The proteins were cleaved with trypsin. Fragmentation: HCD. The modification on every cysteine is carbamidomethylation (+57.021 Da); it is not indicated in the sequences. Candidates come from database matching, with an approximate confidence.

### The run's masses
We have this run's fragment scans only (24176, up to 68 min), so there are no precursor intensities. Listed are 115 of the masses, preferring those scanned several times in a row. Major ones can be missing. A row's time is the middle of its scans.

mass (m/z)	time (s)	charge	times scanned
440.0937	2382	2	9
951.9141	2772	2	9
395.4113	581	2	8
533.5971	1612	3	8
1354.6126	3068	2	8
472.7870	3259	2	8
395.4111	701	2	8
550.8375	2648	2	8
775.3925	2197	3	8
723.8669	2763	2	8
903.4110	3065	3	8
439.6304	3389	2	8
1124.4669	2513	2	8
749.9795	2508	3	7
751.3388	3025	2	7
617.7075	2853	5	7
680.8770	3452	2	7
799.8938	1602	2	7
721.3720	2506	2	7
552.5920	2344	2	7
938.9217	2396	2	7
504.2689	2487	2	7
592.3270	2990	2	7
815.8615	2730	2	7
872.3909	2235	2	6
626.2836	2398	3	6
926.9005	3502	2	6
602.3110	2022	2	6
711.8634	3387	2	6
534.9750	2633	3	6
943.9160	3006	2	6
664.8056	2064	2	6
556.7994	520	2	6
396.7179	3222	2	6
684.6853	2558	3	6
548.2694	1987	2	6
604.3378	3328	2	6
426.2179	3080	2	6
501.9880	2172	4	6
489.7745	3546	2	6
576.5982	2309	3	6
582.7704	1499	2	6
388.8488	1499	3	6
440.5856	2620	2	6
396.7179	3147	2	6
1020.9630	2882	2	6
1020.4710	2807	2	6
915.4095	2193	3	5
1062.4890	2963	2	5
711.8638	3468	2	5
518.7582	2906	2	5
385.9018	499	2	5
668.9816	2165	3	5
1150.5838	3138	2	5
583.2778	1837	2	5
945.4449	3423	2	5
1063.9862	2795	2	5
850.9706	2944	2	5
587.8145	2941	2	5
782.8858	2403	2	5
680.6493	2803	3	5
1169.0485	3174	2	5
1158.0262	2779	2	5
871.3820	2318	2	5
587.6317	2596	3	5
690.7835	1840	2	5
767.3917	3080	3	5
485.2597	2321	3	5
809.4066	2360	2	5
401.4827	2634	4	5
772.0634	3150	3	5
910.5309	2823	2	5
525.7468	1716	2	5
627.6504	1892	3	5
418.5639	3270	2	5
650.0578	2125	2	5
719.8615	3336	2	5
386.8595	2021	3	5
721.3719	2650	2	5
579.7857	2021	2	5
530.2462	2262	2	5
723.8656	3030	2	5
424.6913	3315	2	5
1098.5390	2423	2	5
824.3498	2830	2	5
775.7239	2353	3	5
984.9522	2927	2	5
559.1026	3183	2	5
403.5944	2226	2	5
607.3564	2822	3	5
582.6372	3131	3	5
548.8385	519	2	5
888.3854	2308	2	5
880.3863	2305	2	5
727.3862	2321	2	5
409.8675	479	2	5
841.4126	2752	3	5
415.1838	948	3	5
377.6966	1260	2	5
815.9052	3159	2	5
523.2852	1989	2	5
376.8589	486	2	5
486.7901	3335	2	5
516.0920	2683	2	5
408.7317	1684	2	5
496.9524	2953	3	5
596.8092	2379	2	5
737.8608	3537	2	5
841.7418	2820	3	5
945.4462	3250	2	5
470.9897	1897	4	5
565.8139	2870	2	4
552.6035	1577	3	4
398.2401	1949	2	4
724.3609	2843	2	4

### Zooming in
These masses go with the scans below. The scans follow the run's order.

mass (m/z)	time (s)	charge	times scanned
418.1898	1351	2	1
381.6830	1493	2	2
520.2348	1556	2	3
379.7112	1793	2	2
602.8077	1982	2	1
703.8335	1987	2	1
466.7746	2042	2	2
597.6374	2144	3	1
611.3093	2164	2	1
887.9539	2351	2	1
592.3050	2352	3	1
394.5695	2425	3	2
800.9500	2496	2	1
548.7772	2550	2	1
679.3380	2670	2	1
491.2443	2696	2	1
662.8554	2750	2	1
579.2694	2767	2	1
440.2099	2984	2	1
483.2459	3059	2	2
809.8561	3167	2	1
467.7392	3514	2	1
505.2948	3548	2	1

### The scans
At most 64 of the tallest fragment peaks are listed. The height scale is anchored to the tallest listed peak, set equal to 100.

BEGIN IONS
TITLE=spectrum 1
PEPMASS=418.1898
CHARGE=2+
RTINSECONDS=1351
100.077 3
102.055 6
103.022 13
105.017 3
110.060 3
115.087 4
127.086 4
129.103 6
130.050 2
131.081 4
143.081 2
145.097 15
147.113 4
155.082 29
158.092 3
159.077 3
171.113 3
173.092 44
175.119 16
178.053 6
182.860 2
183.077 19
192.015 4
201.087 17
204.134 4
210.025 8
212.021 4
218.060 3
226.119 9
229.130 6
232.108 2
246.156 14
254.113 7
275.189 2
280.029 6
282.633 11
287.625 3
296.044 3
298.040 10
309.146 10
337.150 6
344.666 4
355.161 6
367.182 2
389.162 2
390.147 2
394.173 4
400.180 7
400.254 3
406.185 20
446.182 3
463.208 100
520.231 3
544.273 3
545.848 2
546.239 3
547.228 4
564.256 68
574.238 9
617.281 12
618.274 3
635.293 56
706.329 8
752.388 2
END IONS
Leading candidate: EAATGCAR
Confidence: 99%
Annotation: 102.06 [a1], 115.09 [int. AA-CO], 131.08 [int. TG-CO], 143.08 [int. AA], 158.09 [y1-NH3], 159.08 [int. TG], 173.09 [a2], 175.12 [y1], 183.08 [b2-H2O], 201.09 [b2], 218.06 [int. GC], 229.13 [y2-NH3], 232.11 [y4++], 246.16 [y2], 254.11 [b3-H2O], 282.63 [y5++], 309.15 [y6-H2O++], 344.67 [y7-H2O++], 355.16 [b4-H2O], 389.16 [y3-NH3], 390.15 [int. ATGC], 406.19 [y3], 446.18 [y4-NH3], 463.21 [y4], 547.23 [y5-NH3], 564.26 [y5], 617.28 [y6-H2O], 635.29 [y6], 706.33 [y7]

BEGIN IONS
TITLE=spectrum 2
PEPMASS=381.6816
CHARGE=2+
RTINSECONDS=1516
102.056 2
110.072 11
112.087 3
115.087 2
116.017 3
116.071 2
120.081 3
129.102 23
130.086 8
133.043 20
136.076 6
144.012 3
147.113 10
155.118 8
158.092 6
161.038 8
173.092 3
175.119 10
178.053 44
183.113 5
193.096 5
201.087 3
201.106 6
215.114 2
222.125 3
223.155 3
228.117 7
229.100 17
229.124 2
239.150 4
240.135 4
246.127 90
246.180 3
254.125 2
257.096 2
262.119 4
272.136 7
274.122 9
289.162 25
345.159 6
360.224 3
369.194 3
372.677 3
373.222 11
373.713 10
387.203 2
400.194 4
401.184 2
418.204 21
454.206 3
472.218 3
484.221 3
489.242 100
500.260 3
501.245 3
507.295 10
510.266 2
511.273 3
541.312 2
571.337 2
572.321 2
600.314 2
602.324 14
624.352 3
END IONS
Leading candidate: CLAEGGR
Confidence: 99%
Annotation: 102.06 [E immonium], 112.09 [R-NH3 immonium], 133.04 [a1], 158.09 [y1-NH3], 173.09 [int. AE-CO], 175.12 [y1], 201.09 [int. AE], 215.11 [y2-NH3], 246.13 [a2], 272.14 [y3-NH3], 274.12 [b2], 289.16 [y3], 345.16 [b3], 372.68 [prec-H2O++], 400.19 [y4-H2O], 418.20 [y4], 472.22 [y5-NH3], 489.24 [y5], 602.32 [y6]

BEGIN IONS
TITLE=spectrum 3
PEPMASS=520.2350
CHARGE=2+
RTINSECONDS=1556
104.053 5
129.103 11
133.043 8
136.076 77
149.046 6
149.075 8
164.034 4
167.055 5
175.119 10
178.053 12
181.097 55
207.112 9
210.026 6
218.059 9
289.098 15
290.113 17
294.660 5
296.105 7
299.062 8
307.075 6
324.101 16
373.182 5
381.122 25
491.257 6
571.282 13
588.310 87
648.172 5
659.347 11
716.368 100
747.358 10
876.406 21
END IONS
Leading candidate: YCGAPTSQR
Confidence: 99%
Annotation: 133.04 [C(cam) immonium], 136.08 [Y immonium], 175.12 [y1], 218.06 [int. CG], 289.10 [int. CGA], 294.66 [y5++], 296.11 [a2], 324.10 [b2], 373.18 [y3-NH3], 381.12 [b3], 491.26 [y4], 571.28 [y5-NH3], 588.31 [y5], 659.35 [y6], 716.37 [y7], 876.41 [y8]

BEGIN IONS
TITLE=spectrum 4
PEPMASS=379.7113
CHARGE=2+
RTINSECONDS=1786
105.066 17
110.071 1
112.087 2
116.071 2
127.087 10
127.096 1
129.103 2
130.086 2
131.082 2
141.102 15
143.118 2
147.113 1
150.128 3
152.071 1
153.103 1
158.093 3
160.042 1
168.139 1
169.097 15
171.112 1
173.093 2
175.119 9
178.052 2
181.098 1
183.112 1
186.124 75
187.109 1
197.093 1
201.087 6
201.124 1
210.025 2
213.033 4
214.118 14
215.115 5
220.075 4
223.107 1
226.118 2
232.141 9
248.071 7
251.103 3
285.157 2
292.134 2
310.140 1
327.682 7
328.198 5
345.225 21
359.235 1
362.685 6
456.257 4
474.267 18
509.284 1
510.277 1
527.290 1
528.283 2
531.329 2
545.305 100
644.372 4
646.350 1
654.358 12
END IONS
Leading candidate: NVAEIGR
Confidence: 99%
Annotation: 112.09 [R-NH3 immonium], 143.12 [int. VA-CO], 158.09 [y1-NH3], 171.11 [int. VA], 173.09 [int. AE-CO], 175.12 [y1], 186.12 [a2], 197.09 [b2-NH3], 201.09 [int. AE], 214.12 [b2], 215.12 [y2-NH3], 232.14 [y2], 285.16 [b3], 328.20 [y3-NH3], 345.23 [y3], 456.26 [y4-H2O], 474.27 [y4], 528.28 [y5-NH3], 545.31 [y5], 644.37 [y6]

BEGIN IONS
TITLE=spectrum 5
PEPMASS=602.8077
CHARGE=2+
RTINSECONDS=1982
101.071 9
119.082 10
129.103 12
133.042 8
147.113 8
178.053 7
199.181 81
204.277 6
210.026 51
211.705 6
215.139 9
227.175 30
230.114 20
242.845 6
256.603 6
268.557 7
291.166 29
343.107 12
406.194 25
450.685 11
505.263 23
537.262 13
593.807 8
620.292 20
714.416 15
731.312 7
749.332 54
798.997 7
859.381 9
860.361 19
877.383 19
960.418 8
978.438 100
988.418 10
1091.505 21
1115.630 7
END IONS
Leading candidate: ILTQEDVDSGK
Confidence: 99%
Annotation: 101.07 [Q immonium], 129.10 [y1-H2O], 147.11 [y1], 199.18 [a2], 215.14 [int. LT], 227.18 [b2], 230.11 [int. TQ], 291.17 [y3], 406.19 [y4], 505.26 [y5], 537.26 [y10-H2O++], 593.81 [prec-H2O++], 620.29 [y6], 749.33 [y7], 859.38 [y8-H2O], 860.36 [y8-NH3], 877.38 [y8], 960.42 [y9-H2O], 978.44 [y9]

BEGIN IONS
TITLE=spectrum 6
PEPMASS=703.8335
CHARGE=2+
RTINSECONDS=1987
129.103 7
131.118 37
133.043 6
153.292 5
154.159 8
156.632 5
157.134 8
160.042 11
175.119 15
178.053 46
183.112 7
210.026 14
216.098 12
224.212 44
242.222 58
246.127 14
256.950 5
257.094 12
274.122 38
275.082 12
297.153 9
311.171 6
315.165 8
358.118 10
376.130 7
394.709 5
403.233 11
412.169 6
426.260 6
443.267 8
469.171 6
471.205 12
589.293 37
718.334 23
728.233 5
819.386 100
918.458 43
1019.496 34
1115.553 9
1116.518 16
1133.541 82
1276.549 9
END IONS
Leading candidate: LCNTVTEGEVER
Confidence: 99%
Annotation: 133.04 [C(cam) immonium], 175.12 [y1], 216.10 [int. NT], 246.13 [a2], 274.12 [b2], 275.08 [int. CN], 297.15 [int. NTV-H2O], 315.17 [int. NTV], 358.12 [int. CNT-H2O], 376.13 [int. CNT], 403.23 [y3], 471.21 [b4-H2O], 589.29 [y5], 718.33 [y6], 819.39 [y7], 918.46 [y8], 1019.50 [y9], 1116.52 [y10-NH3], 1133.54 [y10], 1276.55 [y11-NH3]

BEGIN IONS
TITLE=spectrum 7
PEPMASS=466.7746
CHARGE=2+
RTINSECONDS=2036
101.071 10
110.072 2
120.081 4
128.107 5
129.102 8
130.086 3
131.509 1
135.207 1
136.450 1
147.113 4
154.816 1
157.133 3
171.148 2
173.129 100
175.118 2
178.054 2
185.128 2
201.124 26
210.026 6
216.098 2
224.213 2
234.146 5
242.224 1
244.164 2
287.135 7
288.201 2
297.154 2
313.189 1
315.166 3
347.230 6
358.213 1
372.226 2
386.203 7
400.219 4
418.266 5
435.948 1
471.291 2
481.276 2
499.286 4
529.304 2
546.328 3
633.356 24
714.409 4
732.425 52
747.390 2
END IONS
Leading candidate: TVVSQALSK
Confidence: 99%
Annotation: 101.07 [Q immonium], 129.10 [y1-H2O], 130.09 [y1-NH3], 147.11 [y1], 157.13 [int. AL-CO], 173.13 [a2], 185.13 [int. AL], 201.12 [b2], 216.10 [int. SQ], 234.15 [y2], 287.14 [int. SQA], 297.15 [int. VSQ-H2O], 313.19 [int. QAL], 315.17 [int. VSQ], 347.23 [y3], 386.20 [int. VSQA], 400.22 [int. SQAL], 418.27 [y4], 529.30 [y5-NH3], 546.33 [y5], 633.36 [y6], 714.41 [y7-H2O], 732.43 [y7]

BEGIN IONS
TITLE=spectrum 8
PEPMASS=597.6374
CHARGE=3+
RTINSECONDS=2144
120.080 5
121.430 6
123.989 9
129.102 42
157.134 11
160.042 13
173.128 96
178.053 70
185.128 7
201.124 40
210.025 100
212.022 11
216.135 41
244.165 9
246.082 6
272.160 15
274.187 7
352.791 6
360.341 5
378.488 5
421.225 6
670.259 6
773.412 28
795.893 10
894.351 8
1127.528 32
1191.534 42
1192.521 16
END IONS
Leading candidate: SLAISKPTVNDEDM(ox)VR
Confidence: 90%
Annotation: 173.13 [a2], 201.12 [b2], 244.17 [a3], 272.16 [b3], 274.19 [y2], 421.23 [y3], 795.89 [y14++], 894.35 [y7], 1127.53 [y10-CH4SO], 1191.53 [y10]

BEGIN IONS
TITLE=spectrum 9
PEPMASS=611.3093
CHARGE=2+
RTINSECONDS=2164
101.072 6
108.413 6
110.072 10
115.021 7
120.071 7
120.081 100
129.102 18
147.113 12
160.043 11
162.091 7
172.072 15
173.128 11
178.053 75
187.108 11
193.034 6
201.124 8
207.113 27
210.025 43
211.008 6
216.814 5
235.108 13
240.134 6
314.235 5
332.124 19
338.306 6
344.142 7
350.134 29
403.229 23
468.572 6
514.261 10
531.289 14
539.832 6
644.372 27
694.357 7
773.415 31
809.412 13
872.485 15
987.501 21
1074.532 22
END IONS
Leading candidate: FSDVEIQGAQK
Confidence: 99%
Annotation: 101.07 [Q immonium], 120.08 [F immonium], 129.10 [y1-H2O], 147.11 [y1], 207.11 [a2], 235.11 [b2], 332.12 [b3-H2O], 344.14 [int. DVE], 350.13 [b3], 403.23 [y4], 514.26 [y5-NH3], 531.29 [y5], 644.37 [y6], 773.42 [y7], 872.49 [y8], 987.50 [y9], 1074.53 [y10]

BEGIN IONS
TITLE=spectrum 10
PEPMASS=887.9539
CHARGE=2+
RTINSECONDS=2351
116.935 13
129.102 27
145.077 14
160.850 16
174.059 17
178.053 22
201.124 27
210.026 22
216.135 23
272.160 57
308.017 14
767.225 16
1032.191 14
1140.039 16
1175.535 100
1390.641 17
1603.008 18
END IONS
Relative to scan 8, this peptide measures about 16.00 Da lighter. The peaks in common include scan 8's b2 and b3. Moved by the same mass: scan 8's y10 to 1175.54.
Leading candidate: SLAISKPTVNDEDMVR
Confidence: 90%
Annotation: 201.12 [b2], 216.14 [int. SK], 272.16 [b3], 1175.54 [y10], 1390.64 [y12]

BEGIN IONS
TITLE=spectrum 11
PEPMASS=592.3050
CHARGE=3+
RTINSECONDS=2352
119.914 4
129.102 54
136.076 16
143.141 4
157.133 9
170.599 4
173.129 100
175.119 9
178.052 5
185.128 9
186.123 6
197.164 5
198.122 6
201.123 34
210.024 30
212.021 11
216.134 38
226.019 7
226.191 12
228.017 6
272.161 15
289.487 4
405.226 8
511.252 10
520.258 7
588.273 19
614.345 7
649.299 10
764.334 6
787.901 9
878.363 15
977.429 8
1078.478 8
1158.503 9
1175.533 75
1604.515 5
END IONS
The same neutral mass as scan 10, at another charge and at about the same time. Shared peaks include that scan's b2, b3 and y10.
Leading candidate: SLAISKPTVNDEDMVR
Confidence: 99%
Annotation: 157.13 [int. LA-CO], 173.13 [a2], 175.12 [y1], 185.13 [int. LA], 198.12 [int. SK-H2O], 201.12 [b2], 216.13 [int. SK], 272.16 [b3], 405.23 [y3], 520.26 [y4], 588.27 [y10++], 649.30 [y5], 764.33 [y6], 787.90 [y14++], 878.36 [y7], 977.43 [y8], 1078.48 [y9], 1158.50 [y10-NH3], 1175.53 [y10]

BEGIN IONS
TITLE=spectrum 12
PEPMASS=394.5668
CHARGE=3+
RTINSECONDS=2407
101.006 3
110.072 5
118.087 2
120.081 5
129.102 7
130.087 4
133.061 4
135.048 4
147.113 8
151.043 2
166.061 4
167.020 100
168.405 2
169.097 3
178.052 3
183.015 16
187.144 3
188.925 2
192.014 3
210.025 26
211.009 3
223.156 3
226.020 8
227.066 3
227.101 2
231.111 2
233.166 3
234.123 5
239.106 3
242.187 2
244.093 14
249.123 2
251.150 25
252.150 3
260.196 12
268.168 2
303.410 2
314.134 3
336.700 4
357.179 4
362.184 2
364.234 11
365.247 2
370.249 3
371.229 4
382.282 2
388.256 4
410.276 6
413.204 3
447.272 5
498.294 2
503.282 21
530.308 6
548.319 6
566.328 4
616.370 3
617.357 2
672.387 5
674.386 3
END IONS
Leading candidate: LHITTIDQLK
Confidence: 99%
Annotation: 110.07 [H immonium], 129.10 [y1-H2O], 130.09 [y1-NH3], 147.11 [y1], 223.16 [a2], 242.19 [y2-H2O], 251.15 [b2], 260.20 [y2], 357.18 [int. IDQ], 364.23 [b3], 371.23 [y3-NH3], 388.26 [y3], 447.27 [b4-H2O], 503.28 [y4], 548.32 [b5-H2O], 566.33 [b5], 616.37 [y5]

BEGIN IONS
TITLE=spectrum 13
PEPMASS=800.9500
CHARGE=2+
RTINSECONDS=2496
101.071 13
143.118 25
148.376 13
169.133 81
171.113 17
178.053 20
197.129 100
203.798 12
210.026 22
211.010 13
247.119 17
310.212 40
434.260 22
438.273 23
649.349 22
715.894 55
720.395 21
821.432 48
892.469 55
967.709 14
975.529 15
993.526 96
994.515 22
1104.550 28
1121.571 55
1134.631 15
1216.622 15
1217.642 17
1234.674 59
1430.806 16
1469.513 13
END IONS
Leading candidate: AVPVLQTATASQVTSK
Confidence: 99%
Annotation: 101.07 [Q immonium], 143.12 [a2], 169.13 [int. VP-CO], 171.11 [b2], 197.13 [int. VP], 310.21 [int. PVL], 434.26 [y4], 438.27 [int. PVLQ], 649.35 [y6], 715.89 [y14++], 720.40 [y7], 821.43 [y8], 892.47 [y9], 993.53 [y10], 1104.55 [y11-NH3], 1121.57 [y11], 1217.64 [y12-NH3], 1234.67 [y12], 1430.81 [y14]

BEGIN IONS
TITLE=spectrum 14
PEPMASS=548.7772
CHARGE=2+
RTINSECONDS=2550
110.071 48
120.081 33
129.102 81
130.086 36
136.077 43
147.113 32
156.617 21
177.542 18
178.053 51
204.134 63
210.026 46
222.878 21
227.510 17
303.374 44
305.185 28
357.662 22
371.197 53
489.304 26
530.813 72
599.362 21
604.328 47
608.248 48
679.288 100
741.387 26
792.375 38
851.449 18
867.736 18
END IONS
Leading candidate: (pyro)-QMIHDALTGK
Confidence: 99%
Annotation: 110.07 [H immonium], 129.10 [y1-H2O], 130.09 [y1-NH3], 147.11 [y1], 204.13 [y2], 305.19 [y3], 371.20 [y7++], 489.30 [y5], 604.33 [y6], 608.25 [b5], 679.29 [b6], 741.39 [y7], 792.38 [b7]

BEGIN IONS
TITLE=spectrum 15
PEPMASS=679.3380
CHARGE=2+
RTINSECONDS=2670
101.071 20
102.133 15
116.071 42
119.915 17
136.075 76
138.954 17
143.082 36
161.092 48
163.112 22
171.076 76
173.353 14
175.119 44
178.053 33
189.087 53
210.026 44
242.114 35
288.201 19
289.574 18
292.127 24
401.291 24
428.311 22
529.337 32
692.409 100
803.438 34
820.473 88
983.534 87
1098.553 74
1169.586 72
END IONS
Leading candidate: STADYQYQLLR
Confidence: 99%
Annotation: 101.07 [Q immonium], 136.08 [Y immonium], 161.09 [a2], 171.08 [b2-H2O], 175.12 [y1], 189.09 [b2], 242.11 [b3-H2O], 288.20 [y2], 292.13 [int. YQ], 401.29 [y3], 529.34 [y4], 692.41 [y5], 803.44 [y6-NH3], 820.47 [y6], 983.53 [y7], 1098.55 [y8], 1169.59 [y9]

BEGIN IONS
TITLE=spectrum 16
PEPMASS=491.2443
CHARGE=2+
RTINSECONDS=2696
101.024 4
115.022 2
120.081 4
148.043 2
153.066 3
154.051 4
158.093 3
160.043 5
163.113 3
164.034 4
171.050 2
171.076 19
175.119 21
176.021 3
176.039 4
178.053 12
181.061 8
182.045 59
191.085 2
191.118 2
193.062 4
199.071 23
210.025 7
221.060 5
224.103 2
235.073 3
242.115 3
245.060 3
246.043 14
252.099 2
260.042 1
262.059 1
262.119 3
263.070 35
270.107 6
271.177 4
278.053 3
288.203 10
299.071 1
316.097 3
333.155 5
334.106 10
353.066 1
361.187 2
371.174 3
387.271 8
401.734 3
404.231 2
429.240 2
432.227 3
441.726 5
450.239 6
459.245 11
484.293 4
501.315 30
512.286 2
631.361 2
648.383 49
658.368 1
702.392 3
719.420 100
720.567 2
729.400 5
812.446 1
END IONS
Leading candidate: DM(ox)AFNVLR
Confidence: 99%
Annotation: 120.08 [F immonium], 158.09 [y1-NH3], 175.12 [y1], 199.07 [b2-CH4SO], 235.07 [a2], 245.06 [b2-H2O], 262.12 [int. FN], 263.07 [b2], 270.11 [b3-CH4SO], 271.18 [y2-NH3], 288.20 [y2], 316.10 [b3-H2O], 333.16 [int. AFN], 334.11 [b3], 361.19 [int. FNV], 387.27 [y3], 432.23 [int. AFNV], 459.25 [prec-CH4SO++], 484.29 [y4-NH3], 501.32 [y4], 631.36 [y5-NH3], 648.38 [y5], 702.39 [y6-NH3], 719.42 [y6]

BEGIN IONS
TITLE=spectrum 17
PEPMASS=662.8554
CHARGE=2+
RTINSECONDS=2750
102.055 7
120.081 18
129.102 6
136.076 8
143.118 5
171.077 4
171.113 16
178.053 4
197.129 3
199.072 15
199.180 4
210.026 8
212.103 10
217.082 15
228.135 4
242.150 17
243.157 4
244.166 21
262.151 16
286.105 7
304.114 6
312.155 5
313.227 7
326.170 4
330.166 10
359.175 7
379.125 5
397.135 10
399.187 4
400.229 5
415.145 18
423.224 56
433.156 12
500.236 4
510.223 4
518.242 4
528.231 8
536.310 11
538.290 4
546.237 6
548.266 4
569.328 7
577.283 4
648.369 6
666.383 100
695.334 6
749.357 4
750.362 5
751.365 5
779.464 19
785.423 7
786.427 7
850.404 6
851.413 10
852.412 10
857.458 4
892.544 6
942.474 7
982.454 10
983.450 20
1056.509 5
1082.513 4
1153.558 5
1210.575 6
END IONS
Leading candidate: ESSEIIPPIDPK
Confidence: 99%
Annotation: 102.06 [a1], 129.10 [y1-H2O], 199.07 [b2-H2O], 217.08 [b2], 244.17 [y2], 286.11 [b3-H2O], 304.11 [b3], 312.16 [int. SEI-H2O], 326.17 [int. PID], 330.17 [int. SEI], 415.15 [b4-H2O], 423.22 [int. PPID], 433.16 [b4], 518.24 [a5], 528.23 [b5-H2O], 546.24 [b5], 569.33 [y5], 648.37 [y6-H2O], 666.38 [y6], 779.46 [y7], 892.54 [y8]

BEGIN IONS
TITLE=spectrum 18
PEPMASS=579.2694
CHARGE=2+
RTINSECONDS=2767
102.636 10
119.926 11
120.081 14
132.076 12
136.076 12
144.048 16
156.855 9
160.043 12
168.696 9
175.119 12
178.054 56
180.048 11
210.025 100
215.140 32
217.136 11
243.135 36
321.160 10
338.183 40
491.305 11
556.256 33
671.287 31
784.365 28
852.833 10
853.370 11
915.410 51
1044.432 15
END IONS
Leading candidate: IEMIDSMYR
Confidence: 99%
Annotation: 136.08 [Y immonium], 175.12 [y1], 215.14 [a2], 243.14 [b2], 321.16 [y2-NH3], 338.18 [y2], 556.26 [y4], 671.29 [y5], 784.37 [y6], 915.41 [y7]

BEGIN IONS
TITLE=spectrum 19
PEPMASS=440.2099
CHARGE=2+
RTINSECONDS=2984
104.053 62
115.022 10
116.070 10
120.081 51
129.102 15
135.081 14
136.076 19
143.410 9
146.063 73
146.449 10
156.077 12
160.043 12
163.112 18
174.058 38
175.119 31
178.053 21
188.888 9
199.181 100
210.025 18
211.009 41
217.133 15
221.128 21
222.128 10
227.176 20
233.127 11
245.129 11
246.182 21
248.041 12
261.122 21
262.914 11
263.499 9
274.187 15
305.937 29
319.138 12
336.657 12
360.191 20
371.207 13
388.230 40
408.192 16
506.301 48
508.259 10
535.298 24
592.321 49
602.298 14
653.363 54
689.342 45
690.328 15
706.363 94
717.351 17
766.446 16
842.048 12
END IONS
Leading candidate: (ac)-MNGFNVR
Confidence: 99%
Annotation: 104.05 [M immonium], 120.08 [F immonium], 146.06 [a1], 174.06 [b1], 175.12 [y1], 274.19 [y2], 319.14 [int. NGF], 371.21 [y3-NH3], 388.23 [y3], 535.30 [y4], 592.32 [y5], 689.34 [y6-NH3], 706.36 [y6]

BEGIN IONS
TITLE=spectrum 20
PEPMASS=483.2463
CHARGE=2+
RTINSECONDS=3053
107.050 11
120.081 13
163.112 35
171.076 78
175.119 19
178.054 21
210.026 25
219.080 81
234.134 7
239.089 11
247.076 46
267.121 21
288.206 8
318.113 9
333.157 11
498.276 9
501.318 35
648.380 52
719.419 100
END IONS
Relative to scan 16, this peptide measures about 16.00 Da lighter. Shared peaks include scan 16's y1, y2, y4, y5 and y6. Moved by the same mass: that scan's b2 to 247.08, b3 to 318.11.
Leading candidate: DMAFNVLR
Confidence: 99%
Annotation: 120.08 [F immonium], 175.12 [y1], 219.08 [a2], 247.08 [b2], 288.21 [y2], 318.11 [b3], 333.16 [int. AFN], 501.32 [y4], 648.38 [y5], 719.42 [y6]

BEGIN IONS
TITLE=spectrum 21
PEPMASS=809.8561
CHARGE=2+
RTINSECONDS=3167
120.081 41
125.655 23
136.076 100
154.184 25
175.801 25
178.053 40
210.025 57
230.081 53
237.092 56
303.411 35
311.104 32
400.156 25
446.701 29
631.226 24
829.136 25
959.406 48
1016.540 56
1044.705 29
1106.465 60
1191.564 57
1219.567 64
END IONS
Leading candidate: RDDEDINTFIYM(ox)A
Confidence: 90%
Annotation: 120.08 [F immonium], 136.08 [Y immonium], 237.09 [y2], 400.16 [y3], 631.23 [b5], 959.41 [b8], 1106.47 [b9], 1191.56 [a10], 1219.57 [b10]

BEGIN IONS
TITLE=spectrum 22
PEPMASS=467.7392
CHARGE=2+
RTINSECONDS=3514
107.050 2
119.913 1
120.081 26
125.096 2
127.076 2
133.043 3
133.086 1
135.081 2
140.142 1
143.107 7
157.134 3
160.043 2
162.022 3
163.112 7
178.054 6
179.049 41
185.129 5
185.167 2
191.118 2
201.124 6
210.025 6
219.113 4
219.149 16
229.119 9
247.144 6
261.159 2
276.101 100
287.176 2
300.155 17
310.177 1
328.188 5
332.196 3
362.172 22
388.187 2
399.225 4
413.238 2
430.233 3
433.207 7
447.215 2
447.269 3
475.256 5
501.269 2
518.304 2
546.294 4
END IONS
Leading candidate: FVDIAIPC
Confidence: 99%
Annotation: 120.08 [F immonium], 133.04 [C(cam) immonium], 157.13 [int. IA-CO], 179.05 [y1], 185.13 [int. IA], 201.12 [int. DI-CO], 219.15 [a2], 229.12 [int. DI], 247.14 [b2], 276.10 [y2], 300.16 [int. DIA], 328.19 [int. VDI], 362.17 [b3], 399.23 [int. VDIA], 413.24 [int. DIAI], 475.26 [b4], 546.29 [b5]

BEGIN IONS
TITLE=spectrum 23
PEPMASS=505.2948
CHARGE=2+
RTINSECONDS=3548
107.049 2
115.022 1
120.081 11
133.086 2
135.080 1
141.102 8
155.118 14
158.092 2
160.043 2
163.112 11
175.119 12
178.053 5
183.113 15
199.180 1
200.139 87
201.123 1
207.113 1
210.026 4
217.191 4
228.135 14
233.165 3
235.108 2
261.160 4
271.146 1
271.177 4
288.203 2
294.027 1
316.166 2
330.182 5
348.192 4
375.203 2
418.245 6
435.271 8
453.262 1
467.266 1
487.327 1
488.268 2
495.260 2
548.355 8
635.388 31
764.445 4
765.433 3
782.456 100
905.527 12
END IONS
Leading candidate: NIFSIFLR
Confidence: 99%
Annotation: 120.08 [F immonium], 158.09 [y1-NH3], 175.12 [y1], 183.11 [int. SI-H2O], 200.14 [a2], 201.12 [int. SI], 207.11 [int. FS-CO], 228.14 [b2], 233.17 [int. IF-CO], 235.11 [int. FS], 261.16 [int. IF], 271.18 [y2-NH3], 288.20 [y2], 330.18 [int. IFS-H2O], 348.19 [int. IFS], 375.20 [b3], 418.25 [y3-NH3], 435.27 [y3], 495.26 [int. FSIF], 548.36 [y4], 635.39 [y5], 764.45 [y6-H2O], 765.43 [y6-NH3], 782.46 [y6]

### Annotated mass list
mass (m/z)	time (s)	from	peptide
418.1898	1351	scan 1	EAATGCAR
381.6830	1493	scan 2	CLAEGGR
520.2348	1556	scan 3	YCGAPTSQR
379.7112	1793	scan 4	NVAEIGR
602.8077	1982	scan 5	ILTQEDVDSGK
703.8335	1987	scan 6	LCNTVTEGEVER
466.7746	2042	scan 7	TVVSQALSK
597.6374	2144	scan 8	SLAISKPTVNDEDM(ox)VR
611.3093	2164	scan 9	FSDVEIQGAQK
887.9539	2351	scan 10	SLAISKPTVNDEDMVR
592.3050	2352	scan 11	SLAISKPTVNDEDMVR
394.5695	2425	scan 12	LHITTIDQLK
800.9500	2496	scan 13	AVPVLQTATASQVTSK
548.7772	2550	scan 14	(pyro)-QMIHDALTGK
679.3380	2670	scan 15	STADYQYQLLR
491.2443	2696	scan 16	DM(ox)AFNVLR
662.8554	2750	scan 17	ESSEIIPPIDPK
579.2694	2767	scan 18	IEMIDSMYR
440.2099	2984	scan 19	(ac)-MNGFNVR
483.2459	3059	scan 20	DMAFNVLR
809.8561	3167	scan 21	RDDEDINTFIYM(ox)A
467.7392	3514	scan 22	FVDIAIPC
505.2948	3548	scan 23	NIFSIFLR